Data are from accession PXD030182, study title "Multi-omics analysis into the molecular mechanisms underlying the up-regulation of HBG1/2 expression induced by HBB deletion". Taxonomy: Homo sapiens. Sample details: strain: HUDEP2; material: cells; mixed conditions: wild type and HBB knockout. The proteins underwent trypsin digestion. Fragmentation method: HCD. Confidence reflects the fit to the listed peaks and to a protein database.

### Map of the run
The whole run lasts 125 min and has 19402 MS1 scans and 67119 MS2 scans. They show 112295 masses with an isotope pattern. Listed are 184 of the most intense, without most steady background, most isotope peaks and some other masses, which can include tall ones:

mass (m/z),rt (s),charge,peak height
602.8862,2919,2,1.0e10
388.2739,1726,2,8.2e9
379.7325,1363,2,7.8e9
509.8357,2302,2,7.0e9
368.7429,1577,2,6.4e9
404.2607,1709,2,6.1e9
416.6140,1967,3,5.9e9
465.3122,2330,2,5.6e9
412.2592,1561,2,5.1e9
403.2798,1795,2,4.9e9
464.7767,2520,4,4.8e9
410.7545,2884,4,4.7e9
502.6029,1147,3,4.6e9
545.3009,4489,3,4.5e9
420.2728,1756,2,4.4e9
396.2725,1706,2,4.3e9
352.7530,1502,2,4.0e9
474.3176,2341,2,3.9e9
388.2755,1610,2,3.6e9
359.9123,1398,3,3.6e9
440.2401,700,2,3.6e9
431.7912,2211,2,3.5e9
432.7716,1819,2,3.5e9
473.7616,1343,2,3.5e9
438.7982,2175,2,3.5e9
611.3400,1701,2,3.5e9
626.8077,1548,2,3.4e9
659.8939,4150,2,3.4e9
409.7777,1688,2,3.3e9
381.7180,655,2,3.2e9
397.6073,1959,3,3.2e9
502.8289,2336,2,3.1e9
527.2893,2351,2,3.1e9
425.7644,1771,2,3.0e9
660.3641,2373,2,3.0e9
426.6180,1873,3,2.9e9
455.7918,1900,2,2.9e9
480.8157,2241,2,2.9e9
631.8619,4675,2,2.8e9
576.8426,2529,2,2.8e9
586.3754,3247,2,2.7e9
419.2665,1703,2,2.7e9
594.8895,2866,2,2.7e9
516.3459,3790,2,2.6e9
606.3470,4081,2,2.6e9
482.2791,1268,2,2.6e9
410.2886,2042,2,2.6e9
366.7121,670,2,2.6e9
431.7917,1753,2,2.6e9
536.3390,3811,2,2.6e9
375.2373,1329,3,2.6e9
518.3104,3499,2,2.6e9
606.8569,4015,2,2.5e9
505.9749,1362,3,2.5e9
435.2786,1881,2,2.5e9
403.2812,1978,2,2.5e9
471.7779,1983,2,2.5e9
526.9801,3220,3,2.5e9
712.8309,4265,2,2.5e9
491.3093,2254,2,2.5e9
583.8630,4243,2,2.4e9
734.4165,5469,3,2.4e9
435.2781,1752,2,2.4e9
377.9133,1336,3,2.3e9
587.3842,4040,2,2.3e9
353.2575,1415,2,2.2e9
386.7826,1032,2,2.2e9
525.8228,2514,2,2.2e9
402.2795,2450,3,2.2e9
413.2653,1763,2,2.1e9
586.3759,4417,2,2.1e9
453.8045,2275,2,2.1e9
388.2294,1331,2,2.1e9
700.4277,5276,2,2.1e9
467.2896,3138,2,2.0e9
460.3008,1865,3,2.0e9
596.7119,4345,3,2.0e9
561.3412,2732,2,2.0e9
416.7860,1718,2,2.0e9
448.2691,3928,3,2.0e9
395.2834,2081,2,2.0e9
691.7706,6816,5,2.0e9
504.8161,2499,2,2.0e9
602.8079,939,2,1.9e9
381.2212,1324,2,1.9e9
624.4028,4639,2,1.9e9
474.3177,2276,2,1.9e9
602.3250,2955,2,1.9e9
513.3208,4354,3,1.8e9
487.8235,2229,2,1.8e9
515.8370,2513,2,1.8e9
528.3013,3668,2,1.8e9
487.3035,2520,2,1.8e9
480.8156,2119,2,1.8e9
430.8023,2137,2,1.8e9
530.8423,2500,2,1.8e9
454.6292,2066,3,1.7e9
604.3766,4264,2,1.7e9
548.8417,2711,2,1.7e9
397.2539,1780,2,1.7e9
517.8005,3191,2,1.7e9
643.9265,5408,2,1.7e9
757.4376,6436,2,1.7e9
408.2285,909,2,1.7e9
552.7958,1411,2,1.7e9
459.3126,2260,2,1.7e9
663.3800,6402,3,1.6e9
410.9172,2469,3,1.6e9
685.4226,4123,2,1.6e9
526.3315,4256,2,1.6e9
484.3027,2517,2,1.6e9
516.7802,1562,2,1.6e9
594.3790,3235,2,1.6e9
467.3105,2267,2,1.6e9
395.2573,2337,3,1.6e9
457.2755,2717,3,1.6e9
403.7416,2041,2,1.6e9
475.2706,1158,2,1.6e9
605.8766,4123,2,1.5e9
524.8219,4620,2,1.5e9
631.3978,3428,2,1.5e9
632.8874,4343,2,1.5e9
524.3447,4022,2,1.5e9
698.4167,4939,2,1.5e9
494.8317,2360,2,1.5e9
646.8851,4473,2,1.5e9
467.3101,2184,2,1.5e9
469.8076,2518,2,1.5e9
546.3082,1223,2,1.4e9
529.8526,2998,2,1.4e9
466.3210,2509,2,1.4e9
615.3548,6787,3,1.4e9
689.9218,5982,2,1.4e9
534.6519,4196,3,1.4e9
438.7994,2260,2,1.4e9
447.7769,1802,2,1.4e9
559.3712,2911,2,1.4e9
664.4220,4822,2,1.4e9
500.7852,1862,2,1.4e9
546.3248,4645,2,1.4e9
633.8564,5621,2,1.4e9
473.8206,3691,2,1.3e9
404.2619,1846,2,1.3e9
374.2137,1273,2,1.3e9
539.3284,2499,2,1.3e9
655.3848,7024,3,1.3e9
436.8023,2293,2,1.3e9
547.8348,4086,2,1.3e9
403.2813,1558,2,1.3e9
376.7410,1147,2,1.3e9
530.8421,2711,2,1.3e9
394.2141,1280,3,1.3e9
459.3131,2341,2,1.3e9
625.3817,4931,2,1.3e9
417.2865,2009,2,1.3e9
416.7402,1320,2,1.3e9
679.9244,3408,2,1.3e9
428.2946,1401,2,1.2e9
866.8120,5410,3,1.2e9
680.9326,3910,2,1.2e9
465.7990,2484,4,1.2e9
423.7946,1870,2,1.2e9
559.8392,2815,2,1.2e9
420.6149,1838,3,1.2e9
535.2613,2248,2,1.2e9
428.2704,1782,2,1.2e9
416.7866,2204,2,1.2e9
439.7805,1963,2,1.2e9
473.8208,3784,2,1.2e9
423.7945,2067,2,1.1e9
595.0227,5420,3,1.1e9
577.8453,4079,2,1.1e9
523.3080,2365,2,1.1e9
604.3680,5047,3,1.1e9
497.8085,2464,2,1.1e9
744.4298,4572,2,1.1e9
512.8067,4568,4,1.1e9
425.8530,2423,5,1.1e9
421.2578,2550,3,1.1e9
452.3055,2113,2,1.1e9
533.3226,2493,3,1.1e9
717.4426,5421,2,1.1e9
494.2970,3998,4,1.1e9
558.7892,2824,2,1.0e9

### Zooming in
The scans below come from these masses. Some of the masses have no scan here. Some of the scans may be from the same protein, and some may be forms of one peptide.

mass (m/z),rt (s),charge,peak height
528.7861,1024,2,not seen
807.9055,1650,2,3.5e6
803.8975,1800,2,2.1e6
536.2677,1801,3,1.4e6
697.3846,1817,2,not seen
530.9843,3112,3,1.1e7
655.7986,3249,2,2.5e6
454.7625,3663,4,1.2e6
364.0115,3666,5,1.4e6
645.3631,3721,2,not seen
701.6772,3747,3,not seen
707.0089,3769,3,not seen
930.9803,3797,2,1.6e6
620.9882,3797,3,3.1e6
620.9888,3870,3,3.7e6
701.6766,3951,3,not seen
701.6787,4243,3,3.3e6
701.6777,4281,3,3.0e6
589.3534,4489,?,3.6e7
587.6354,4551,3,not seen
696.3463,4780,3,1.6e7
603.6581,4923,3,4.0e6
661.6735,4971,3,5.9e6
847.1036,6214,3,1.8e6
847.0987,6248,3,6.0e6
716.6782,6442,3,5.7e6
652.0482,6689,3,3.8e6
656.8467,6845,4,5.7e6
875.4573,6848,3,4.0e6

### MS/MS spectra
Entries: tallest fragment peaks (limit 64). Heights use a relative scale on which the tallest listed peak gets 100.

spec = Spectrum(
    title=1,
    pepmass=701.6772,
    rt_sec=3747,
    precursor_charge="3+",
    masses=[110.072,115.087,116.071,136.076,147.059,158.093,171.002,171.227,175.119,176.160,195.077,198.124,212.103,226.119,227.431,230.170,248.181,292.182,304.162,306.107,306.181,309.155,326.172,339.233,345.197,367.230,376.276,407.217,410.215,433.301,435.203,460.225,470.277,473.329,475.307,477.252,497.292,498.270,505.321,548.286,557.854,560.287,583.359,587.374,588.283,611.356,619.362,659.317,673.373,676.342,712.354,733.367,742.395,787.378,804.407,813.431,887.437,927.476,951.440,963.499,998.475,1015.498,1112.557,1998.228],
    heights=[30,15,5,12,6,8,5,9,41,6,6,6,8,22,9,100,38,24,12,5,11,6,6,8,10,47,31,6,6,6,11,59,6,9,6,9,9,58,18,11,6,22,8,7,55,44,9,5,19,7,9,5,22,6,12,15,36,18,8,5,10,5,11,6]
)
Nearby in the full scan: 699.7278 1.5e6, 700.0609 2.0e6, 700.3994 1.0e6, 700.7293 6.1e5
Sequences that fit:
1) [TMT6plex]-HMIMANPQM[Oxidation]QQLMER: 99%
From: Ubiquilin-4 (UBQLN4, Q9NRR5)
Ion assignments: 110.072 is imm(H), 158.093 is y1-NH3, 175.119 is y1, 230.170 is tag ion, 304.162 is y2, 306.181 is b3²⁺, 339.233 is a1, 367.230 is b1, 407.217 is b5²⁺, 435.203 is y3, 470.277 is a2, 498.270 is b2, 548.286 is y4, 583.359 is a3, 611.356 is b3, 659.317 is y5-NH3, 676.342 is y5, 742.395 is b4, 787.378 is y6-NH3, 804.407 is y6, 813.431 is b5, 887.437 is y7-CH4SO, 927.476 is b6, 951.440 is y7, 1015.498 is y8-CH4SO, 1112.557 is y9-CH4SO

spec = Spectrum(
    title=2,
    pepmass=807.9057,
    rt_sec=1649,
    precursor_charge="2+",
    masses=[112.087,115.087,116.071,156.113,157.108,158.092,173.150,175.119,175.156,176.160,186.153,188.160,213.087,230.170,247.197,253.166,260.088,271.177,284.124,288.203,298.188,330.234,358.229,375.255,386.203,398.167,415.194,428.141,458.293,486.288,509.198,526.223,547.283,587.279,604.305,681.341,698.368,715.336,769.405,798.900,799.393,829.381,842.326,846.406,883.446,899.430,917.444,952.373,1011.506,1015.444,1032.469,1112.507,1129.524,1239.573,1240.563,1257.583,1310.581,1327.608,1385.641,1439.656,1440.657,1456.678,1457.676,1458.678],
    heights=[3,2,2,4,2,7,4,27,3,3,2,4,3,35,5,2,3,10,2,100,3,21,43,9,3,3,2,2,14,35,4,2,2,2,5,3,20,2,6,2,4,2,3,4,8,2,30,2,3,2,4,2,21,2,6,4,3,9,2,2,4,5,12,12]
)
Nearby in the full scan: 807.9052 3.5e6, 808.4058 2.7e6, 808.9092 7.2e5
Sequences that fit:
1) [TMT6plex]-QQPDANQGSGDLR: 99%
From: S-adenosylmethionine decarboxylase proenzyme (AMD1, P17707)
Ion assignments: 112.087 is imm(R-NH3), 157.108 is y1-H2O, 158.092 is y1-NH3, 175.119 is y1, 213.087 is PD internal, 230.170 is tag ion, 260.088 is SGD internal, 271.177 is y2-NH3, 284.124 is PDA internal, 288.203 is y2, 330.234 is a1, 358.229 is b1, 386.203 is y3-NH3, 398.167 is PDAN internal, 415.194 is y8-NH3²⁺, 458.293 is a2, 486.288 is b2, 526.223 is PDANQ internal, 547.283 is y5, 587.279 is y6-NH3, 604.305 is y6, 681.341 is b4-NH3, 698.368 is b4, 715.336 is y7-NH3, 769.405 is b5, 798.900 is precursor-H2O²⁺, 799.393 is precursor-NH3²⁺, 829.381 is y8-NH3, 846.406 is y8, 883.446 is b6, 899.430 is y9-H2O, 917.444 is y9, 1011.506 is b7, 1015.444 is y10-NH3, 1032.469 is y10, 1112.507 is y11-NH3, 1129.524 is y11, 1239.573 is y12-H2O, 1240.563 is y12-NH3, 1257.583 is y12, 1310.581 is b11-NH3, 1327.608 is b11

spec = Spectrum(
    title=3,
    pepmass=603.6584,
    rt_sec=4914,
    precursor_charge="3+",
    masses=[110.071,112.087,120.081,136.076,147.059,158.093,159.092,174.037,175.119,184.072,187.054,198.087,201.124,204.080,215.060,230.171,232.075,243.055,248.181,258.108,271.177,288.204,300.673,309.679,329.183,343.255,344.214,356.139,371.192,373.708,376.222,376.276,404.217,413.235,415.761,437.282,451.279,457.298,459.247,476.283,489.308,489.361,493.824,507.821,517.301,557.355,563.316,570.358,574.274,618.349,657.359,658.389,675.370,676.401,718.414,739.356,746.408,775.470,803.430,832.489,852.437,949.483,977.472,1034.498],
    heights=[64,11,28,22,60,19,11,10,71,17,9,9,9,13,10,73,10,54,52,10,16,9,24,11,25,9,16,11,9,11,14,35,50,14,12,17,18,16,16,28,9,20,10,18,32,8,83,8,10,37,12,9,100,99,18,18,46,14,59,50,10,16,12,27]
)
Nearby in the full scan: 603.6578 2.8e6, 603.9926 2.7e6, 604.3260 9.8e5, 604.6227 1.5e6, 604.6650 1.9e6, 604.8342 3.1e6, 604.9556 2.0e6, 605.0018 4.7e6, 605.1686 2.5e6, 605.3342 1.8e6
Sequences that fit:
1) [+229.1629]-C[+71.0371]LTGAGC[+71.0371]GVLSSTLR: 90%
From: Ribonuclease inhibitor (RNH1, P13489)
Ion assignments: 112.087 is imm(R-NH3), 158.093 is y1-NH3, 175.119 is y1, 201.124 is LS internal, 204.080 is GC[+71.0371]-CO internal, 230.171 is tag ion, 232.075 is GC[+71.0371] internal, 271.177 is y2-NH3, 288.204 is y2, 376.222 is a1, 404.217 is b1, 476.283 is y4, 489.308 is a2, 517.301 is b2, 563.316 is y5, 618.349 is b3, 657.359 is b4-H2O, 658.389 is y6-H2O, 675.370 is b4, 676.401 is y6, 718.414 is a5, 746.408 is b5, 775.470 is y7, 803.430 is b6, 832.489 is y8, 949.483 is a7, 977.472 is b7, 1034.498 is b8

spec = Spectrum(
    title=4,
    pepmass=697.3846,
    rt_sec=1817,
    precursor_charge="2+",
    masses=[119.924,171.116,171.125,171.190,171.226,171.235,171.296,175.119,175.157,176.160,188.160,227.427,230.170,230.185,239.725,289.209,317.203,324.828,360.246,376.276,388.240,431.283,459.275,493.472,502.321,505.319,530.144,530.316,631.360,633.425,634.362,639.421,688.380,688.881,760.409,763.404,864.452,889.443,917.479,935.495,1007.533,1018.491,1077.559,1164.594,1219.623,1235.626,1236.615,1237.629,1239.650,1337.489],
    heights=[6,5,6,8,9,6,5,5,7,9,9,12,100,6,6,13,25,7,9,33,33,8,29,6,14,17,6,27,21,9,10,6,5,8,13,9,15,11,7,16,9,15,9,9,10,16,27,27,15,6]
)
Sequences that fit:
1) [TMT6plex]-SAAATEEEK[TMT6plex]: 99%
From: ATP-dependent RNA helicase DHX29 (DHX29, Q7Z478)
Ion assignments: 230.170 is tag ion, 289.209 is a1, 317.203 is b1, 360.246 is a2, 376.276 is y1, 388.240 is b2, 431.283 is a3, 459.275 is b3, 502.321 is a4, 505.319 is y2, 530.316 is b4, 631.360 is b5, 634.362 is y3, 688.380 is precursor-H2O²⁺, 688.881 is precursor-H2O²⁺ M+1, 760.409 is b6, 763.404 is y4, 864.452 is y5, 889.443 is b7, 917.479 is y6-H2O, 935.495 is y6, 1018.491 is b8, 1077.559 is y8

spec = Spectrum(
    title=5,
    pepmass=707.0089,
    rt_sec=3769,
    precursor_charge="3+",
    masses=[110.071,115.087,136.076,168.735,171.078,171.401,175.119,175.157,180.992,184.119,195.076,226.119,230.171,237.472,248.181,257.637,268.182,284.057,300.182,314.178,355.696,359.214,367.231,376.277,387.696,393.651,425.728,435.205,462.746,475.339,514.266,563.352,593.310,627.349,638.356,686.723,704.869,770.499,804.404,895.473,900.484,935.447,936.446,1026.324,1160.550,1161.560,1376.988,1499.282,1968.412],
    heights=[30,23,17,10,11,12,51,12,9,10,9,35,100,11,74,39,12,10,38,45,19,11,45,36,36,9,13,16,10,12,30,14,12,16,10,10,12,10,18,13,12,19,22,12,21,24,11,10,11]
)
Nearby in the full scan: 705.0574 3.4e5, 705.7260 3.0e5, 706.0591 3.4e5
Against scan 1, the neutral mass is about 16.00 Da heavier. The peaks in common include that scan's b1, y1, y3 and y6. Moved by the same mass, divided by the ion's charge: scan 1's b2 to 514.266, b3 to 627.349, b3²⁺ to 314.178.
Sequences that fit:
1) [TMT6plex]-HM[Oxidation]IM[Oxidation]ANPQMQQLMER: 99%
From: Ubiquilin-4 (UBQLN4, Q9NRR5)
Ion assignments: 110.071 is imm(H), 175.119 is y1, 184.119 is b1²⁺, 230.171 is tag ion, 257.637 is b2²⁺, 314.178 is b3²⁺, 367.231 is b1, 387.696 is b4²⁺, 435.205 is y3, 514.266 is b2, 563.352 is b3-CH4SO, 627.349 is b3, 804.404 is y6, 895.473 is b6-CH4SO, 935.447 is y7, 936.446 is y7 M+1, 1160.550 is y9, 1161.560 is y9 M+1

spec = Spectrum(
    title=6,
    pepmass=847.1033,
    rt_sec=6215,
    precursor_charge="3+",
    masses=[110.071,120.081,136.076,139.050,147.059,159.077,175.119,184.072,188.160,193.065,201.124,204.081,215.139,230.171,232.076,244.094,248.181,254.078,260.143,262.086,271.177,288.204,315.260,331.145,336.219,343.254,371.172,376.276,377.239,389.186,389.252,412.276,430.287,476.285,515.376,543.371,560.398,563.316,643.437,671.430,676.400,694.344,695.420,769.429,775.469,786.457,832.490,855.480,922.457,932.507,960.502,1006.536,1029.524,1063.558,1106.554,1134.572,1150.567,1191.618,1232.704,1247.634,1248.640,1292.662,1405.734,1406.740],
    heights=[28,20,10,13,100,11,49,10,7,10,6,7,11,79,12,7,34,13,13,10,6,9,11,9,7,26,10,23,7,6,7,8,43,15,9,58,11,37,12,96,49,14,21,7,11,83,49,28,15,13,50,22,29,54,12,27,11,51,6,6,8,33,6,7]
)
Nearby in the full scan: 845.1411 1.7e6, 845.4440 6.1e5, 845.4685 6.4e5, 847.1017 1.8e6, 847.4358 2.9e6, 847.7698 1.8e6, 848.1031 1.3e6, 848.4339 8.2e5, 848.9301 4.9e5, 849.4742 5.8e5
Relative to scan 3, the neutral mass is about 730.33 Da heavier. Shared peaks include that scan's y1, y2, y4, y5, y6, y7 and y8. Moved by the same mass: scan 3's b2 to 1247.634 (b8 here).
Sequences that fit:
1) [+229.1629]-LSLQN[+0.9840]C[+71.0371]C[+71.0371]LTGAGC[+71.0371]GVLSSTLR: 90%
From: Ribonuclease inhibitor (RNH1, P13489)
Ion assignments: 159.077 is TG internal, 175.119 is y1, 201.124 is SL internal, 204.081 is GC[+71.0371]-CO internal, 215.139 is LT internal, 230.171 is tag ion, 232.076 is GC[+71.0371] internal, 244.094 is QN[+0.9840] internal, 271.177 is y2-NH3, 288.204 is y2, 315.260 is a1, 331.145 is C[+71.0371]GV internal, 343.254 is b1, 389.186 is C[+71.0371]LT internal, 389.252 is y3, 412.276 is b2-H2O, 430.287 is b2, 476.285 is y4, 515.376 is a3, 543.371 is b3, 563.316 is y5, 643.437 is a4, 671.430 is b4, 676.400 is y6, 769.429 is b5-NH3, 775.469 is y7, 786.457 is b5, 832.490 is y8, 932.507 is a6, 960.502 is b6, 1006.536 is y9, 1063.558 is y10, 1191.618 is y12, 1247.634 is b8, 1248.640 is b8 M+1, 1292.662 is y13

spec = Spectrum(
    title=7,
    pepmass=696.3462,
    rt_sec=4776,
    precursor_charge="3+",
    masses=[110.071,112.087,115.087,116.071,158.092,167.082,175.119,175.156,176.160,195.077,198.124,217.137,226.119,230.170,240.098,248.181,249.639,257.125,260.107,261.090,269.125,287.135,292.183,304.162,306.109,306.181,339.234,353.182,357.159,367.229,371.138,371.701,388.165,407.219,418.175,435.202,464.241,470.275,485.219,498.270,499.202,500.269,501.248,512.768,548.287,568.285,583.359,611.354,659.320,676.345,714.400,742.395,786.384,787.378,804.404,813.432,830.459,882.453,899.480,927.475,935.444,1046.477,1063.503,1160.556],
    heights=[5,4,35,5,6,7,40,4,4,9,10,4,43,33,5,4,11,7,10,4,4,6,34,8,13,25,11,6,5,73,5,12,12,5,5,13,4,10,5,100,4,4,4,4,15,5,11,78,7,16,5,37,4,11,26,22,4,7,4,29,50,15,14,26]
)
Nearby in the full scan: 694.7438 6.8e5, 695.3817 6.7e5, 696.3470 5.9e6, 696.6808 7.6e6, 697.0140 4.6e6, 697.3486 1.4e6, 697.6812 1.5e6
Against scan 1, the neutral mass is about 15.99 Da lighter. Recurring here: that scan's b5²⁺, b6, y1, y2, y3, y4, y5 and y6. Shifted by that mass: scan 1's y7 to 935.444.
Sequences that fit:
1) [TMT6plex]-HMIMANPQMQQLMER: 99%
From: Ubiquilin-4 (UBQLN4, Q9NRR5)
Ion assignments: 110.071 is imm(H), 112.087 is imm(R-NH3), 158.092 is y1-NH3, 175.119 is y1, 198.124 is PQ-CO internal, 226.119 is PQ internal, 230.170 is tag ion, 249.639 is b2²⁺, 257.125 is QQ internal, 260.107 is QM internal, 261.090 is ME internal, 287.135 is y2-NH3, 304.162 is y2, 306.181 is b3²⁺, 339.234 is a1, 357.159 is PQM internal, 367.229 is b1, 371.701 is b4²⁺, 388.165 is QMQ internal, 407.219 is b5²⁺, 418.175 is y3-NH3, 435.202 is y3, 464.241 is b6²⁺, 470.275 is a2, 485.219 is PQMQ internal, 498.270 is b2, 501.248 is MQQL internal, 512.768 is b7²⁺, 548.287 is y4, 568.285 is b8-NH3²⁺, 583.359 is a3, 611.354 is b3, 659.320 is y5-NH3, 676.345 is y5, 714.400 is a4, 742.395 is b4, 787.378 is y6-NH3, 804.404 is y6, 813.432 is b5, 899.480 is a6, 927.475 is b6, 935.444 is y7, 1046.477 is y8-NH3, 1063.503 is y8, 1160.556 is y9

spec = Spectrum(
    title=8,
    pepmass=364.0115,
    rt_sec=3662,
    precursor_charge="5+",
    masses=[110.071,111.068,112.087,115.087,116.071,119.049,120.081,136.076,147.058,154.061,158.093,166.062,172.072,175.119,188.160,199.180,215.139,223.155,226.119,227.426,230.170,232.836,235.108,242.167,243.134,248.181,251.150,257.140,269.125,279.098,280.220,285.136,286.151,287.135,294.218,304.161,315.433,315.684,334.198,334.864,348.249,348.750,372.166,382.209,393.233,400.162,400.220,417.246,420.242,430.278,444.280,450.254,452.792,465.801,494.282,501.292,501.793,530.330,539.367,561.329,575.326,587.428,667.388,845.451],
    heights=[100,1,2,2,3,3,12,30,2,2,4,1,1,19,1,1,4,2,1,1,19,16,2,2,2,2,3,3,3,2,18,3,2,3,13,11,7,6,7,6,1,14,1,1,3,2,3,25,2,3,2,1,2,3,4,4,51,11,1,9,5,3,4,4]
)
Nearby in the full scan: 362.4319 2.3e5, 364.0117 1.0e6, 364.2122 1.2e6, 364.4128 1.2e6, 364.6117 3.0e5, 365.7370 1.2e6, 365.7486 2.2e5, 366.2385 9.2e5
Sequences that fit:
1) [TMT6plex]-K[TMT6plex]HYDFHILER: 99%
From: R3H domain-containing protein 1 (R3HDM1, Q15032)
Ion assignments: 110.071 is imm(H), 112.087 is imm(R-NH3), 120.081 is imm(F), 136.076 is imm(Y), 158.093 is y1-NH3, 175.119 is y1, 215.139 is LE-CO internal, 223.155 is HI-CO internal, 230.170 is tag ion, 242.167 is b2³⁺, 243.134 is LE internal, 251.150 is HI internal, 257.140 is FH-CO internal, 279.098 is YD internal, 285.136 is FH internal, 286.151 is y2-H2O, 287.135 is y2-NH3, 294.218 is b1²⁺, 304.161 is y2, 334.198 is y5²⁺, 334.864 is b4³⁺, 400.162 is DFH internal, 400.220 is y3-NH3, 417.246 is y3, 444.280 is b3²⁺, 501.793 is b4²⁺, 530.330 is y4, 575.326 is b5²⁺, 587.428 is b1, 667.388 is y5

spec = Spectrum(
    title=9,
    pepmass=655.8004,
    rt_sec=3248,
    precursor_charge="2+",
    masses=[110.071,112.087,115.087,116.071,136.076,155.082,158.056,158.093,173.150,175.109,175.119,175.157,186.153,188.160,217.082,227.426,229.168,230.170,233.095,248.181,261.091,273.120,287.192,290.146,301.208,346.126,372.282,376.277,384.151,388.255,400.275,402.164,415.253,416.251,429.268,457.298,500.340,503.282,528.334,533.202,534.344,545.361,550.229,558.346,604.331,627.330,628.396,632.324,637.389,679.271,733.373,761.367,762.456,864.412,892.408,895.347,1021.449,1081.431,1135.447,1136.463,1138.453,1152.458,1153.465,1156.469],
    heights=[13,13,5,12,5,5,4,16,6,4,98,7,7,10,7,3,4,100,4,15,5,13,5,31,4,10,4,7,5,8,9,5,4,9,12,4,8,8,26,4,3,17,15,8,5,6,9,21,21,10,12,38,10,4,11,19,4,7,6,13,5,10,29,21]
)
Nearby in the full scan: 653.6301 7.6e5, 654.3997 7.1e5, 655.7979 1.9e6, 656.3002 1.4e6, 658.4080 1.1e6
Sequences that fit:
1) [TMT6plex]-WSEEMEDR: 99%
From: Ribonuclease inhibitor (RNH1, P13489)
Ion assignments: 112.087 is imm(R-NH3), 158.093 is y1-NH3, 175.119 is y1, 230.170 is tag ion, 273.120 is y2-NH3, 290.146 is y2, 346.126 is SEE internal, 388.255 is a1, 402.164 is y3-NH3, 416.251 is b1, 503.282 is b2, 533.202 is y4-NH3, 550.229 is y4, 604.331 is a3, 632.324 is b3, 679.271 is y5, 733.373 is a4, 761.367 is b4, 864.412 is a5, 892.408 is b5, 895.347 is y7, 1021.449 is b6

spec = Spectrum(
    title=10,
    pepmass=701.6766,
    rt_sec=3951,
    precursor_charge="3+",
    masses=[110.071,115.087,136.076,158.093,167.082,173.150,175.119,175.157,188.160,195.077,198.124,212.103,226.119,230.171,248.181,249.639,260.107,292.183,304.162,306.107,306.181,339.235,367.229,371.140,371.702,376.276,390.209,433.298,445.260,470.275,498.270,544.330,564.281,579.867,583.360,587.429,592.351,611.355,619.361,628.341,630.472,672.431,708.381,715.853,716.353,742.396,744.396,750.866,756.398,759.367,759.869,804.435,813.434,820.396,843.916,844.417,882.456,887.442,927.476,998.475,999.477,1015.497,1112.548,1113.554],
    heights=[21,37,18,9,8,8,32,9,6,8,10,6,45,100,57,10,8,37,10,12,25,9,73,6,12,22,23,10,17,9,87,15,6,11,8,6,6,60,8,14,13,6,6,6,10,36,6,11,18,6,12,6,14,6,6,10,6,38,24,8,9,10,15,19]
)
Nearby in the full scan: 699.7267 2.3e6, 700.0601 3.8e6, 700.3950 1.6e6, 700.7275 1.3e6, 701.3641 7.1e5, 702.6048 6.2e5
The same precursor as scan 1, but 3 min later. A modification may sit on another residue here, which would move the fragments between the two sites. The peaks in common include that scan's b2, b3, b3²⁺, b4, b5, b6, y1 and y2.
Sequences that fit:
1) [TMT6plex]-HMIMANPQMQQLM[Oxidation]ER: 95%
From: Ubiquilin-4 (UBQLN4, Q9NRR5)
Ion assignments: 110.071 is imm(H), 158.093 is y1-NH3, 175.119 is y1, 230.171 is tag ion, 249.639 is b2²⁺, 304.162 is y2, 306.181 is b3²⁺, 339.235 is a1, 367.229 is b1, 371.702 is b4²⁺, 470.275 is a2, 498.270 is b2, 564.281 is y4, 583.360 is a3, 611.355 is b3, 628.341 is y5-CH4SO, 742.396 is b4, 756.398 is y6-CH4SO, 813.434 is b5, 820.396 is y6, 887.442 is y7-CH4SO, 927.476 is b6, 1015.497 is y8-CH4SO, 1112.548 is y9-CH4SO, 1113.554 is y9-CH4SO M+1

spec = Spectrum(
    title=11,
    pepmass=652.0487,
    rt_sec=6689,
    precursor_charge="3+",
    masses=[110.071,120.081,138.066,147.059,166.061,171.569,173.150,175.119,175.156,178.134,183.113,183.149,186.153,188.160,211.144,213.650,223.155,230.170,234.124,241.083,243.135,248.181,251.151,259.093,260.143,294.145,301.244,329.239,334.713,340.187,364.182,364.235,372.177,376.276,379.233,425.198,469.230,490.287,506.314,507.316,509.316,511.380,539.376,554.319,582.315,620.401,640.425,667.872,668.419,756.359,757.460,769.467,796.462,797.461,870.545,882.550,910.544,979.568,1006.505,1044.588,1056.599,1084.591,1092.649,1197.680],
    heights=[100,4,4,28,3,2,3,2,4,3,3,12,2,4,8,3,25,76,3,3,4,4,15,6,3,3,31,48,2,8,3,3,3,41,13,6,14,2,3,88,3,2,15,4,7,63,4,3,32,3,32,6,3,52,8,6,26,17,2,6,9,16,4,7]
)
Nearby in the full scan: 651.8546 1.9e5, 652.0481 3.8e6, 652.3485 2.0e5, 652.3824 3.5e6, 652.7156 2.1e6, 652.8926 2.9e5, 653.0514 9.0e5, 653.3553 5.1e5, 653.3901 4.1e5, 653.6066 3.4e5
Sequences that fit:
1) [+229.1629]-VPLEELC[+71.0371]LHIMK[+229.1629]: 90%
From: ATP-dependent RNA helicase DHX29 (DHX29, Q7Z478)
Ion assignments: 110.071 is imm(H), 183.149 is PL-CO internal, 211.144 is PL internal, 223.155 is LH-CO internal, 230.170 is tag ion, 241.083 is EE-H2O internal, 243.135 is LE internal, 251.151 is LH internal, 259.093 is EE internal, 301.244 is a1, 329.239 is b1, 340.187 is PLE internal, 364.235 is LHI internal, 372.177 is LEE internal, 376.276 is y1, 379.233 is y4²⁺, 425.198 is C[+71.0371]LH internal, 469.230 is PLEE internal, 490.287 is y2-NH3, 507.316 is y2, 511.380 is a3, 539.376 is b3, 582.315 is PLEEL internal, 620.401 is y3, 640.425 is a4, 667.872 is b9²⁺, 668.419 is b4, 756.359 is PLEELC[+71.0371] internal, 757.460 is y4, 769.467 is a5, 797.461 is b5, 870.545 is y5, 882.550 is a6, 910.544 is b6, 1044.588 is y6, 1056.599 is a7, 1084.591 is b7, 1197.680 is b8

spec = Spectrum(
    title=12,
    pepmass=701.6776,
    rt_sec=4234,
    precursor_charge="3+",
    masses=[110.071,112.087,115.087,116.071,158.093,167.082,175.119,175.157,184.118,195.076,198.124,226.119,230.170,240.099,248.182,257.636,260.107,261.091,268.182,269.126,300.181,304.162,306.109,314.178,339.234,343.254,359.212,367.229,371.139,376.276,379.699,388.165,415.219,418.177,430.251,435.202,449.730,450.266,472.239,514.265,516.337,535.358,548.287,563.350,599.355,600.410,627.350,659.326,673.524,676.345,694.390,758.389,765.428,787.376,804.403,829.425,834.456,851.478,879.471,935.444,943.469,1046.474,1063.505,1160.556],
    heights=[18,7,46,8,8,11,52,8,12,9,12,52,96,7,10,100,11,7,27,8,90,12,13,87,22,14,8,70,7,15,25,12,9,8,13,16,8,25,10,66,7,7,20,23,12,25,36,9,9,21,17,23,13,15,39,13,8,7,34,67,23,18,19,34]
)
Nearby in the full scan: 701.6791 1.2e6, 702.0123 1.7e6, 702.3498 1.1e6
The same precursor as scan 1, but 8 min later. A modification may sit on another residue here, which would move the fragments between the two sites. Recurring here: that scan's b1, y1, y2, y3, y4, y5 and y6.
Sequences that fit:
1) [TMT6plex]-HM[Oxidation]IMANPQMQQLMER: 99%
From: Ubiquilin-4 (UBQLN4, Q9NRR5)
Ion assignments: 110.071 is imm(H), 112.087 is imm(R-NH3), 158.093 is y1-NH3, 175.119 is y1, 184.118 is b1²⁺, 198.124 is PQ-CO internal, 226.119 is PQ internal, 230.170 is tag ion, 257.636 is b2²⁺, 260.107 is QM internal, 261.091 is ME internal, 304.162 is y2, 314.178 is b3²⁺, 339.234 is a1, 367.229 is b1, 379.699 is b4²⁺, 388.165 is QMQ internal, 415.219 is b5²⁺, 418.177 is y3-NH3, 435.202 is y3, 450.266 is b2-CH4SO, 472.239 is b6²⁺, 514.265 is b2, 548.287 is y4, 563.350 is b3-CH4SO, 599.355 is a3, 627.350 is b3, 676.345 is y5, 694.390 is b4-CH4SO, 758.389 is b4, 765.428 is b5-CH4SO, 787.376 is y6-NH3, 804.403 is y6, 829.425 is b5, 879.471 is b6-CH4SO, 935.444 is y7, 943.469 is b6, 1046.474 is y8-NH3, 1063.505 is y8, 1160.556 is y9

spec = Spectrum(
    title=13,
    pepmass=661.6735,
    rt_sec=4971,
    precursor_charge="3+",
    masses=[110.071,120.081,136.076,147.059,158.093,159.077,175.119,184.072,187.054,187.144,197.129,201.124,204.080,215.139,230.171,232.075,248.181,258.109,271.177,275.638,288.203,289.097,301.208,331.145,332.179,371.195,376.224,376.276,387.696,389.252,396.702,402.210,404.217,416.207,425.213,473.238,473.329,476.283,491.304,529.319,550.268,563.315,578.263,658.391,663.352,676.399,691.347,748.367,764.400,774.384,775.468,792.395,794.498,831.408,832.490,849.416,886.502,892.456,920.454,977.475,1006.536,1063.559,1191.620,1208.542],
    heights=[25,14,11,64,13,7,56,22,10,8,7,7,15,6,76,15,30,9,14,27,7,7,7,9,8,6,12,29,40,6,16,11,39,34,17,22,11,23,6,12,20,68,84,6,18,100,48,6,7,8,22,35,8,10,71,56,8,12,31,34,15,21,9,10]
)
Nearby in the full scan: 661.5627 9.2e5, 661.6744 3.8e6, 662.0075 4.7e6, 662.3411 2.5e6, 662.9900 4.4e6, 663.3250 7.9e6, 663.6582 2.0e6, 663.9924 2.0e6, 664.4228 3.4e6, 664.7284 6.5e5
Relative to scan 3, this peptide measures about 174.05 Da heavier. Shared peaks include scan 3's b1, y1, y2, y4, y5, y6, y7 and y8. Shifted by that mass: scan 3's b2 to 691.347 (b3 here), b3 to 792.395 (b4 here), b4 to 849.416 (b5 here), b5 to 920.454 (b6 here), b6 to 977.475 (b7 here).
Sequences that fit:
1) [+229.1629]-C[+71.0371]C[+71.0371]LTGAGC[+71.0371]GVLSSTLR: 90%
From: Ribonuclease inhibitor (RNH1, P13489)
Ion assignments: 158.093 is y1-NH3, 159.077 is TG internal, 175.119 is y1, 187.144 is LT-CO internal, 197.129 is LT-H2O internal, 201.124 is LS internal, 204.080 is GC[+71.0371]-CO internal, 215.139 is LT internal, 230.171 is tag ion, 232.075 is GC[+71.0371] internal, 271.177 is y2-NH3, 288.203 is y2, 289.097 is GC[+71.0371]G internal, 331.145 is C[+71.0371]GV internal, 376.224 is a1, 389.252 is y3, 404.217 is b1, 476.283 is y4, 550.268 is a2, 563.315 is y5, 578.263 is b2, 658.391 is y6-H2O, 663.352 is a3, 676.399 is y6, 691.347 is b3, 764.400 is a4, 774.384 is b4-H2O, 775.468 is y7, 792.395 is b4, 831.408 is b5-H2O, 832.490 is y8, 849.416 is b5, 892.456 is a6, 920.454 is b6, 977.475 is b7, 1006.536 is y9, 1063.559 is y10, 1191.620 is y12, 1208.542 is b9

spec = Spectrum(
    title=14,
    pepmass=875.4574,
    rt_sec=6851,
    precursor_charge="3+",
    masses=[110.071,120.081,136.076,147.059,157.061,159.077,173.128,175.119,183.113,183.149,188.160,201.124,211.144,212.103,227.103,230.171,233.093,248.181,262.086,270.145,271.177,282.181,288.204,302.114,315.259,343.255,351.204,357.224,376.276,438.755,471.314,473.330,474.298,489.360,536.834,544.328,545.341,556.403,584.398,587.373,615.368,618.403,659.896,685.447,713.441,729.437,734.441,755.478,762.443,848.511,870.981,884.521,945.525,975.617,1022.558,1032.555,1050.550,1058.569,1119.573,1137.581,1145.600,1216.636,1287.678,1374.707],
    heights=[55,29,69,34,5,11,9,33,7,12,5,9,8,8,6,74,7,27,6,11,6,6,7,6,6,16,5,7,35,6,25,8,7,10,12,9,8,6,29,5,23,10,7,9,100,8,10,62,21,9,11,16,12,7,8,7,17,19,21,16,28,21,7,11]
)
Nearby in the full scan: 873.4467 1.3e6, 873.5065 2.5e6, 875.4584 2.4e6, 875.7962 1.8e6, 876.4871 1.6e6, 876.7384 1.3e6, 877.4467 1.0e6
Sequences that fit:
1) [+229.1629]-LQLEYC[+71.0371]SLSAASC[+71.0371]EPLASVLR: 90%
From: Ribonuclease inhibitor (RNH1, P13489)
Ion assignments: 136.076 is imm(Y), 159.077 is SA internal, 173.128 is SL-CO internal, 175.119 is y1, 183.113 is SL-H2O internal, 183.149 is PL-CO internal, 201.124 is SL internal, 211.144 is PL internal, 227.103 is EP internal, 230.171 is tag ion, 262.086 is C[+71.0371]S internal, 271.177 is y2-NH3, 282.181 is PLA internal, 288.204 is y2, 315.259 is a1, 343.255 is b1, 471.314 is b2, 545.341 is y5, 556.403 is a3, 584.398 is b3, 685.447 is a4, 713.441 is b4, 755.478 is y7, 884.521 is y8, 1022.558 is a6, 1050.550 is b6, 1058.569 is y9, 1119.573 is b7-H2O, 1137.581 is b7, 1145.600 is y10, 1216.636 is y11, 1287.678 is y12, 1374.707 is y13

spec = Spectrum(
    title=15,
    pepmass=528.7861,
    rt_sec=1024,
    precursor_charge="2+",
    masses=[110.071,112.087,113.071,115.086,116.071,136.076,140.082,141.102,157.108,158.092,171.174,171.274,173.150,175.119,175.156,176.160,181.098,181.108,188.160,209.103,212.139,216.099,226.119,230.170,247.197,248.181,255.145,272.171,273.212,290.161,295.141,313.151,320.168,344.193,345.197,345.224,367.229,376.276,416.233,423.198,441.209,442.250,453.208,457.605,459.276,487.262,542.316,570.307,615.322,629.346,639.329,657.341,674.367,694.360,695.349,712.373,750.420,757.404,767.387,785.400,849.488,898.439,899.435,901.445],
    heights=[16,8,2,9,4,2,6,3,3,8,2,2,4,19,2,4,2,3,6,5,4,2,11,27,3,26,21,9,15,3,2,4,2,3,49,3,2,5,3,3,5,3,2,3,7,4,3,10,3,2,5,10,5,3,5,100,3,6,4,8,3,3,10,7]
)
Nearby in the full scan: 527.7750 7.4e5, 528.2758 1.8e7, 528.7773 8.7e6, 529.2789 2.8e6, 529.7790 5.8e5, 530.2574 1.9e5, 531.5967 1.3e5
Sequences that fit:
1) [TMT6plex]-DPQSQPR: 99%
From: R3H domain-containing protein 1 (R3HDM1, Q15032)
Ion assignments: 112.087 is imm(R-NH3), 157.108 is y1-H2O, 158.092 is y1-NH3, 175.119 is y1, 216.099 is QS internal, 226.119 is PQ internal, 230.170 is tag ion, 255.145 is y2-NH3, 272.171 is y2, 295.141 is PQS-H2O internal, 313.151 is PQS internal, 345.197 is b1, 441.209 is PQSQ internal, 442.250 is b2, 487.262 is y4, 542.316 is a3, 570.307 is b3, 615.322 is y5, 629.346 is a4, 639.329 is b4-H2O, 657.341 is b4, 694.360 is y6-H2O, 695.349 is y6-NH3, 712.373 is y6, 757.404 is a5, 767.387 is b5-H2O, 785.400 is b5

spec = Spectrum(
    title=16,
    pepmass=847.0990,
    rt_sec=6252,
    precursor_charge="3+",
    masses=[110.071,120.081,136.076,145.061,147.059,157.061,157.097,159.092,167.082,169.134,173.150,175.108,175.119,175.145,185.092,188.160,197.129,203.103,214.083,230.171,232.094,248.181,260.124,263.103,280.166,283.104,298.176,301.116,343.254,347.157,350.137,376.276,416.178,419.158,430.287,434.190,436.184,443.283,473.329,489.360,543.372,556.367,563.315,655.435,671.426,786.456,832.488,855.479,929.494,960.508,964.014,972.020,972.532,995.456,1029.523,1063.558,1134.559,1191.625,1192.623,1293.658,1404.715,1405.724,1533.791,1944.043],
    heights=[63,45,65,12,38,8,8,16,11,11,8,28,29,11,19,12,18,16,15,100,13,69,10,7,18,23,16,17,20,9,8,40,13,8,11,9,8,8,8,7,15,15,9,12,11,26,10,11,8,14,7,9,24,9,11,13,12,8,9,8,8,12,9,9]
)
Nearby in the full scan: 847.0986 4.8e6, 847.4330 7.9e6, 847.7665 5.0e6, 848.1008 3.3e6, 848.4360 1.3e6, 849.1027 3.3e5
Same precursor as scan 6. The peaks in common include scan 6's b4, b5, b6, y1, y5, y8, y10 and y12.
Sequences that fit:
1) [+229.1629]-LSLQN[+0.9840]C[+71.0371]C[+71.0371]LTGAGC[+71.0371]GVLSSTLR: 90%
From: Ribonuclease inhibitor (RNH1, P13489)
Ion assignments: 175.119 is y1, 230.171 is tag ion, 343.254 is b1, 430.287 is b2, 543.372 is b3, 563.315 is y5, 671.426 is b4, 786.456 is b5, 832.488 is y8, 960.508 is b6, 1063.558 is y10, 1134.559 is b7, 1191.625 is y12, 1192.623 is y12 M+1, 1405.724 is b10

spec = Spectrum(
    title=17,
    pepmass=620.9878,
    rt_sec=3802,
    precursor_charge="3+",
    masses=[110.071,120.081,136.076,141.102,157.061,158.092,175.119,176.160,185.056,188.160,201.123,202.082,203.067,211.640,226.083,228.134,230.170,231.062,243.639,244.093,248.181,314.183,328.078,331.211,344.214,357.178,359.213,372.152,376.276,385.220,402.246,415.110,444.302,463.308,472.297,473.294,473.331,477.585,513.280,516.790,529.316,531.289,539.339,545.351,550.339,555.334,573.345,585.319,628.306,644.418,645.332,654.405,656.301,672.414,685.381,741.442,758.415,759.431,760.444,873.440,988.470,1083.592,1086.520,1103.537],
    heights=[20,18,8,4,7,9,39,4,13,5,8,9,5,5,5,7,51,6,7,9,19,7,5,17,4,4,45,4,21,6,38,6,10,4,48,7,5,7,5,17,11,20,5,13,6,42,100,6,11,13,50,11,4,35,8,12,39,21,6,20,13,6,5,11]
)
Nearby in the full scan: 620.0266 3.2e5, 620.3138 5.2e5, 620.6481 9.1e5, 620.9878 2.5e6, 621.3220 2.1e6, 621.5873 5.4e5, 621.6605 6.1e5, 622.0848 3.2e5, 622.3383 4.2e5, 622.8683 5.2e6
Sequences that fit:
1) [TMT6plex]-ELTVSNN[Deamidated]DINEAGVR: 95%
From: Ribonuclease inhibitor (RNH1, P13489)
Ion assignments: 158.092 is y1-NH3, 175.119 is y1, 201.123 is TV internal, 202.082 is SN internal, 203.067 is N[Deamidated]D-CO internal, 226.083 is NE-H2O internal, 228.134 is IN internal, 230.170 is tag ion, 231.062 is N[Deamidated]D internal, 244.093 is NE internal, 314.183 is y3-NH3, 331.211 is y3, 357.178 is INE internal, 359.213 is b1, 372.152 is NEAG internal, 385.220 is y4-NH3, 402.246 is y4, 444.302 is a2, 472.297 is b2, 513.280 is y5-H2O, 531.289 is y5, 545.351 is a3, 555.334 is b3-H2O, 573.345 is b3, 628.306 is y6-NH3, 644.418 is a4, 645.332 is y6, 654.405 is b4-H2O, 672.414 is b4, 741.442 is b5-H2O, 758.415 is y7, 873.440 is y8, 988.470 is y9, 1086.520 is b8-NH3, 1103.537 is b8

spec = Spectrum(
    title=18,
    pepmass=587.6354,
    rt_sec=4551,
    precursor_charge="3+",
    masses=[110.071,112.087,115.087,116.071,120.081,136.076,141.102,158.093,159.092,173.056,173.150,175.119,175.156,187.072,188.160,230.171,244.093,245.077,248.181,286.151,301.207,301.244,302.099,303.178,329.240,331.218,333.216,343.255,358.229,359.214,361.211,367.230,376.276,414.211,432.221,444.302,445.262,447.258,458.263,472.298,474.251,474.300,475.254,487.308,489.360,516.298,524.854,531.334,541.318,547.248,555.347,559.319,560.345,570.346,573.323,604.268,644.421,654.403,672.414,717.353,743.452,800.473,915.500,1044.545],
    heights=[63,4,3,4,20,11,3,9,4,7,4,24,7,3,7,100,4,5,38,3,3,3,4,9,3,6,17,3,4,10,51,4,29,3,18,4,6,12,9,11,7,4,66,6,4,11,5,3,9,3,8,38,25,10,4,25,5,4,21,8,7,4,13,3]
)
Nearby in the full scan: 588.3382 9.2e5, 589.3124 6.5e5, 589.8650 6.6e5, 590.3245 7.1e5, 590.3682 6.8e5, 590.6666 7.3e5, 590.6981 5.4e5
Sequences that fit:
1) [TMT6plex]-ELSLAGN[Deamidated]ELGDEGAR: 99%
From: Ribonuclease inhibitor (RNH1, P13489)
Ion assignments: 112.087 is imm(R-NH3), 158.093 is y1-NH3, 175.119 is y1, 230.171 is tag ion, 244.093 is AGN[Deamidated] internal, 286.151 is y3-NH3, 302.099 is GN[Deamidated]E internal, 303.178 is y3, 331.218 is a1, 359.214 is b1, 414.211 is y4-H2O, 432.221 is y4, 444.302 is a2, 472.298 is b2, 531.334 is a3, 541.318 is b3-H2O, 547.248 is y5, 604.268 is y6, 644.421 is a4, 654.403 is b4-H2O, 672.414 is b4, 717.353 is y7, 743.452 is b5, 800.473 is b6, 915.500 is b7, 1044.545 is b8

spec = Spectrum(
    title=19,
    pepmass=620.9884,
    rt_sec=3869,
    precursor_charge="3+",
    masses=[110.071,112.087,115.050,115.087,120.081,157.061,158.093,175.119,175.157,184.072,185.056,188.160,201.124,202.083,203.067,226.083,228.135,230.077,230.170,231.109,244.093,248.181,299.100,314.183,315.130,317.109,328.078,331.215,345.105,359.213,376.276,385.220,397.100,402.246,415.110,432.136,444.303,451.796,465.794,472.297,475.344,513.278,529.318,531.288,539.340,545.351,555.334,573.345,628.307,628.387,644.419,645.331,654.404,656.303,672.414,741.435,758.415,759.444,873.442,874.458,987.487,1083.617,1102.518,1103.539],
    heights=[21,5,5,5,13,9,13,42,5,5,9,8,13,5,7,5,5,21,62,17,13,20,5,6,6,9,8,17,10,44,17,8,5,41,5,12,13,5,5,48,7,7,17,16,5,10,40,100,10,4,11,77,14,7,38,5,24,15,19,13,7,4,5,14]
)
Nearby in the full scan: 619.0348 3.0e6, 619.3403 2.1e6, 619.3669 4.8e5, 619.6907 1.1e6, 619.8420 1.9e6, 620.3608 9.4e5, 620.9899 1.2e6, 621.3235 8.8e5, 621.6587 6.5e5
The same precursor as scan 17. A modification may sit on another residue here, which would move the fragments between the two sites. The peaks in common include scan 17's b4, b8, y1, y4, y5, y6, y7 and y8.
Sequences that fit:
1) [TMT6plex]-ELTVSN[Deamidated]NDINEAGVR: 95%
2) [TMT6plex]-ELTVSNN[Deamidated]DINEAGVR: 5%
Localization is not certain.
From: Ribonuclease inhibitor (RNH1, P13489)
Ion assignments, assuming the first: 112.087 is imm(R-NH3), 158.093 is y1-NH3, 175.119 is y1, 185.056 is SN[Deamidated]-H2O internal, 201.124 is TV internal, 202.083 is N[Deamidated]N-CO internal, 203.067 is SN[Deamidated] internal, 226.083 is NE-H2O internal, 228.135 is IN internal, 230.077 is N[Deamidated]N internal, 230.170 is tag ion, 244.093 is NE internal, 299.100 is SN[Deamidated]N-H2O internal, 314.183 is y3-NH3, 315.130 is NEA internal, 317.109 is SN[Deamidated]N internal, 345.105 is N[Deamidated]ND internal, 359.213 is b1, 385.220 is y4-NH3, 402.246 is y4, 432.136 is SN[Deamidated]ND internal, 444.303 is a2, 472.297 is b2, 513.278 is y5-H2O, 531.288 is y5, 545.351 is a3, 555.334 is b3-H2O, 573.345 is b3, 628.307 is y6-NH3, 644.419 is a4, 645.331 is y6, 654.404 is b4-H2O, 672.414 is b4, 741.435 is b5-H2O, 758.415 is y7, 759.444 is b5, 873.442 is y8, 987.487 is y9, 1102.518 is y10, 1103.539 is b8

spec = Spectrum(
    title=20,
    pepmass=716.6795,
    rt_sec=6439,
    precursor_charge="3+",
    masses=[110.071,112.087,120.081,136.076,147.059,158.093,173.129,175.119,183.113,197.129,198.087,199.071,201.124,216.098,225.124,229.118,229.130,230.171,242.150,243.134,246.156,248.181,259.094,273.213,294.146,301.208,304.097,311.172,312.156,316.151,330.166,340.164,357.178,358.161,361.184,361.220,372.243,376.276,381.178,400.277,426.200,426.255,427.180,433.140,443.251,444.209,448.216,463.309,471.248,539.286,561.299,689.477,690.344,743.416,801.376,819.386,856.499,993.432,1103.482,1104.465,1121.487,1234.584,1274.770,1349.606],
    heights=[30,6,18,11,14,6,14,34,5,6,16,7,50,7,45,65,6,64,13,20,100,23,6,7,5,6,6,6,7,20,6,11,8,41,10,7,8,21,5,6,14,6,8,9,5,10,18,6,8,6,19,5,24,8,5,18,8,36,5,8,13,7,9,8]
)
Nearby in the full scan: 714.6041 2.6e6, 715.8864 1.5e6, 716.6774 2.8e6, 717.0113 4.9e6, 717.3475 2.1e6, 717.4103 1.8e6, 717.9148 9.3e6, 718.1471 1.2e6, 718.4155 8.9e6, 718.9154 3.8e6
Sequences that fit:
1) [+42.0106]-SLDIQSLDIQC[+71.0371]EELSDAR: 90%
From: Ribonuclease inhibitor (RNH1, P13489)
Ion assignments: 112.087 is imm(R-NH3), 158.093 is y1-NH3, 173.129 is SL-CO internal, 175.119 is y1, 183.113 is SL-H2O internal, 201.124 is SL internal, 216.098 is y4-NH3²⁺, 225.124 is b2-H2O, 229.118 is LD internal, 229.130 is y2-NH3, 242.150 is IQ internal, 243.134 is b2, 246.156 is y2, 259.094 is EE internal, 304.097 is C[+71.0371]E internal, 316.151 is SLD internal, 330.166 is a3, 357.178 is DIQ internal, 358.161 is b3, 361.184 is y3, 433.140 is C[+71.0371]EE internal, 443.251 is a4, 444.209 is DIQS internal, 448.216 is y4, 471.248 is b4, 561.299 is y5, 690.344 is y6, 801.376 is y7-H2O, 819.386 is y7, 993.432 is y8, 1103.482 is y9-H2O, 1104.465 is y9-NH3, 1121.487 is y9, 1234.584 is y10, 1349.606 is y11

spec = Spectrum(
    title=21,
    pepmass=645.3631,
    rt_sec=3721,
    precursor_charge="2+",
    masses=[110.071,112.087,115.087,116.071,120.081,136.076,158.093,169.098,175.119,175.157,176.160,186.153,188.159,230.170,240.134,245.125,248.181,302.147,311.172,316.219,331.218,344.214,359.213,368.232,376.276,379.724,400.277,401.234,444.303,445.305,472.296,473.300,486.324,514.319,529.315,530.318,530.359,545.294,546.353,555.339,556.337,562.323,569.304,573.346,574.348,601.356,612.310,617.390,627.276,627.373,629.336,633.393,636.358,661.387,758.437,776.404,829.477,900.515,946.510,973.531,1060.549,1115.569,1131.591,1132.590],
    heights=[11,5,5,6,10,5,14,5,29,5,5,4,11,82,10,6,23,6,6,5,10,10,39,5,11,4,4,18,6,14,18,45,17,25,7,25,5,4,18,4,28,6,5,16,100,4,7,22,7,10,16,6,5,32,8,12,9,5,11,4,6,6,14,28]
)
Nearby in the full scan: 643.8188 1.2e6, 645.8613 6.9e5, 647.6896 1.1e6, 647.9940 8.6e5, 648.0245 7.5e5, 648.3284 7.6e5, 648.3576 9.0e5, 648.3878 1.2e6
Sequences that fit:
1) [TMT6plex]-NGIFPAAAGSR: 99%
From: ADP-ribosylation factor-like protein 6-interacting protein 6 (ARL6IP6, Q8N6S5)
Ion assignments: 112.087 is imm(R-NH3), 120.081 is imm(F), 158.093 is y1-NH3, 175.119 is y1, 230.170 is tag ion, 240.134 is PAA internal, 245.125 is y2-NH3, 302.147 is y3-NH3, 311.172 is PAAA internal, 316.219 is a1, 344.214 is b1, 401.234 is b2, 486.324 is a3, 514.319 is b3, 612.310 is y7-NH3, 629.336 is y7, 633.393 is a4, 636.358 is precursor-H2O²⁺, 661.387 is b4, 758.437 is b5, 776.404 is y8, 829.477 is b6, 900.515 is b7, 946.510 is y10

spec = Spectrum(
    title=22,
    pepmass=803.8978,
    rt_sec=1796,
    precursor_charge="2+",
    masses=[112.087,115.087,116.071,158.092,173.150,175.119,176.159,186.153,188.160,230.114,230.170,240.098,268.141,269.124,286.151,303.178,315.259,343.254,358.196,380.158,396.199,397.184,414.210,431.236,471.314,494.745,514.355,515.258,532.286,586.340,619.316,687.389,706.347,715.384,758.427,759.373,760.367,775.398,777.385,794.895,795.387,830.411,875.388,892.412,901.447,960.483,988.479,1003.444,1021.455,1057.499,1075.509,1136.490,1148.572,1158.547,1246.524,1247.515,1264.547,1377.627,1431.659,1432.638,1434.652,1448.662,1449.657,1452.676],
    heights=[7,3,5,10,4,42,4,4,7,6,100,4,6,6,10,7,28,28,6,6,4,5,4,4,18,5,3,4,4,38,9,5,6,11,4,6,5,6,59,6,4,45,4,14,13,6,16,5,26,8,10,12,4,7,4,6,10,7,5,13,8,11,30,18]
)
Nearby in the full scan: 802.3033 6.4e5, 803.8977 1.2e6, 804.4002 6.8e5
Sequences that fit:
1) [TMT6plex]-LQDEDASSTQQR: 99%
From: R3H domain-containing protein 1 (R3HDM1, Q15032)
Ion assignments: 112.087 is imm(R-NH3), 158.092 is y1-NH3, 175.119 is y1, 230.114 is TQ internal, 230.170 is tag ion, 286.151 is y2-NH3, 303.178 is y2, 315.259 is a1, 343.254 is b1, 414.210 is y3-NH3, 431.236 is y3, 471.314 is b2, 515.258 is y4-NH3, 532.286 is y4, 586.340 is b3, 619.316 is y5, 687.389 is a4, 706.347 is y6, 715.384 is b4, 759.373 is y7-H2O, 777.385 is y7, 794.895 is precursor-H2O²⁺, 795.387 is precursor-NH3²⁺, 830.411 is b5, 875.388 is y8-NH3, 892.412 is y8, 901.447 is b6, 960.483 is a7, 988.479 is b7, 1003.444 is y9-H2O, 1021.455 is y9, 1057.499 is b8-H2O, 1075.509 is b8, 1136.490 is y10, 1158.547 is b9-H2O, 1246.524 is y11-H2O, 1247.515 is y11-NH3, 1264.547 is y11

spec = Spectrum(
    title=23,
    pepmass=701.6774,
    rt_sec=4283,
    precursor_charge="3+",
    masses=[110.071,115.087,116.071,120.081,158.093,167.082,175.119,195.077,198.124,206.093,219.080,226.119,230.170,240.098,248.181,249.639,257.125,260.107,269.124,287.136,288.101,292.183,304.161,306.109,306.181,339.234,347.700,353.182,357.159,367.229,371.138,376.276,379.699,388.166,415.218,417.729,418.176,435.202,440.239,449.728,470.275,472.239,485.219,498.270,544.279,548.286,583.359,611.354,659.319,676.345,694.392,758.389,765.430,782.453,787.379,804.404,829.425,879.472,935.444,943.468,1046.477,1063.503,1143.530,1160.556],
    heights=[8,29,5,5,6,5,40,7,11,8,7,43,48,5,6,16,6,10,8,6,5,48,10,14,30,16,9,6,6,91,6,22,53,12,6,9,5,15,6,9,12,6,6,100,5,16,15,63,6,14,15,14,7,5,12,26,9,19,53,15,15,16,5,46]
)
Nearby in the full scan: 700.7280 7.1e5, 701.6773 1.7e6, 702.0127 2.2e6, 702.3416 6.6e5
Same precursor as scan 1, but 9 min later. A modification may sit on another residue here, which would move the fragments between the two sites. Shared peaks include that scan's b3, b3²⁺, y1, y2, y3, y4, y5 and y6.
Sequences that fit:
1) [TMT6plex]-HMIM[Oxidation]ANPQMQQLMER: 99%
From: Ubiquilin-4 (UBQLN4, Q9NRR5)
Ion assignments: 110.071 is imm(H), 158.093 is y1-NH3, 175.119 is y1, 198.124 is PQ-CO internal, 219.080 is M[Oxidation]A internal, 226.119 is PQ internal, 230.170 is tag ion, 249.639 is b2²⁺, 257.125 is QQ internal, 260.107 is QM internal, 287.136 is y2-NH3, 304.161 is y2, 306.181 is b3²⁺, 339.234 is a1, 357.159 is PQM internal, 367.229 is b1, 379.699 is b4²⁺, 388.166 is QMQ internal, 415.218 is b5²⁺, 418.176 is y3-NH3, 435.202 is y3, 470.275 is a2, 472.239 is b6²⁺, 485.219 is PQMQ internal, 498.270 is b2, 548.286 is y4, 583.359 is a3, 611.354 is b3, 659.319 is y5-NH3, 676.345 is y5, 694.392 is b4-CH4SO, 758.389 is b4, 765.430 is b5-CH4SO, 787.379 is y6-NH3, 804.404 is y6, 829.425 is b5, 879.472 is b6-CH4SO, 935.444 is y7, 943.468 is b6, 1046.477 is y8-NH3, 1063.503 is y8, 1143.530 is y9-NH3, 1160.556 is y9

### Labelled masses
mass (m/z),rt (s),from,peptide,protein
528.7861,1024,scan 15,[TMT6plex]-DPQSQPR,R3HDM1
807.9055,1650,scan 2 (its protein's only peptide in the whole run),[TMT6plex]-QQPDANQGSGDLR,AMD1 (rests on one peptide)
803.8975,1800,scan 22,[TMT6plex]-LQDEDASSTQQR,R3HDM1
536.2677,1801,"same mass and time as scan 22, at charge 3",[TMT6plex]-LQDEDASSTQQR,R3HDM1
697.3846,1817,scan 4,[TMT6plex]-SAAATEEEK[TMT6plex],DHX29
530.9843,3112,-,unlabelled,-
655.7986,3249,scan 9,[TMT6plex]-WSEEMEDR,RNH1
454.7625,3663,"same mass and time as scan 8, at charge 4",[TMT6plex]-K[TMT6plex]HYDFHILER,R3HDM1
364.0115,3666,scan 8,[TMT6plex]-K[TMT6plex]HYDFHILER,R3HDM1
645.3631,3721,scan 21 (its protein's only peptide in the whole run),[TMT6plex]-NGIFPAAAGSR,ARL6IP6 (rests on one peptide)
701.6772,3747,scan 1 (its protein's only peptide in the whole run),[TMT6plex]-HMIMANPQM[Oxidation]QQLMER,UBQLN4 (rests on one peptide)
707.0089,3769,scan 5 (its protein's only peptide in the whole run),[TMT6plex]-HM[Oxidation]IM[Oxidation]ANPQMQQLMER,UBQLN4 (rests on one peptide)
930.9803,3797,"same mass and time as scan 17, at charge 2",[TMT6plex]-ELTVSNN[Deamidated]DINEAGVR,RNH1
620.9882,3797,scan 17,[TMT6plex]-ELTVSNN[Deamidated]DINEAGVR,RNH1
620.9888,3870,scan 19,[TMT6plex]-ELTVSN[Deamidated]NDINEAGVR (site uncertain),RNH1
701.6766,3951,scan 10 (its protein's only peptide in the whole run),[TMT6plex]-HMIMANPQMQQLM[Oxidation]ER,UBQLN4 (rests on one peptide)
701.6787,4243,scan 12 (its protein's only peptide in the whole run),[TMT6plex]-HM[Oxidation]IMANPQMQQLMER,UBQLN4 (rests on one peptide)
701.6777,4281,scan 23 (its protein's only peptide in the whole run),[TMT6plex]-HMIM[Oxidation]ANPQMQQLMER,UBQLN4 (rests on one peptide)
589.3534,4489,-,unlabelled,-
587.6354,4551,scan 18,[TMT6plex]-ELSLAGN[Deamidated]ELGDEGAR,RNH1
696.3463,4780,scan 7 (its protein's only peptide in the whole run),[TMT6plex]-HMIMANPQMQQLMER,UBQLN4 (rests on one peptide)
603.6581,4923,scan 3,[+229.1629]-C[+71.0371]LTGAGC[+71.0371]GVLSSTLR,RNH1
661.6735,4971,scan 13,[+229.1629]-C[+71.0371]C[+71.0371]LTGAGC[+71.0371]GVLSSTLR,RNH1
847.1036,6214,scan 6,[+229.1629]-LSLQN[+0.9840]C[+71.0371]C[+71.0371]LTGAGC[+71.0371]GVLSSTLR,RNH1
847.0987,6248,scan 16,[+229.1629]-LSLQN[+0.9840]C[+71.0371]C[+71.0371]LTGAGC[+71.0371]GVLSSTLR,RNH1
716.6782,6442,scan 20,[+42.0106]-SLDIQSLDIQC[+71.0371]EELSDAR,RNH1
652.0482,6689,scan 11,[+229.1629]-VPLEELC[+71.0371]LHIMK[+229.1629],DHX29
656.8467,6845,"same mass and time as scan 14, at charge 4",[+229.1629]-LQLEYC[+71.0371]SLSAASC[+71.0371]EPLASVLR,RNH1
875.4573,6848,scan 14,[+229.1629]-LQLEYC[+71.0371]SLSAASC[+71.0371]EPLASVLR,RNH1

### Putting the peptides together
- Scans 3, 6, 9, 13, 14, 16, 17, 18, 19 and 20: 8 peptides of Ribonuclease inhibitor (RNH1, P13489). These scans cover residues 2-19, 90-110, 147-167, 174-188, 288-302 and 439-446 of its 461 residues.
- Scans 4 and 11: 2 peptides of ATP-dependent RNA helicase DHX29 (DHX29, Q7Z478). These scans cover residues 347-355 and 1013-1024 of its 1369 residues.
- Scans 8, 15 and 22: 3 peptides of R3H domain-containing protein 1 (R3HDM1, Q15032). These scans cover residues 315-326, 1020-1026 and 1086-1095 of its 1099 residues.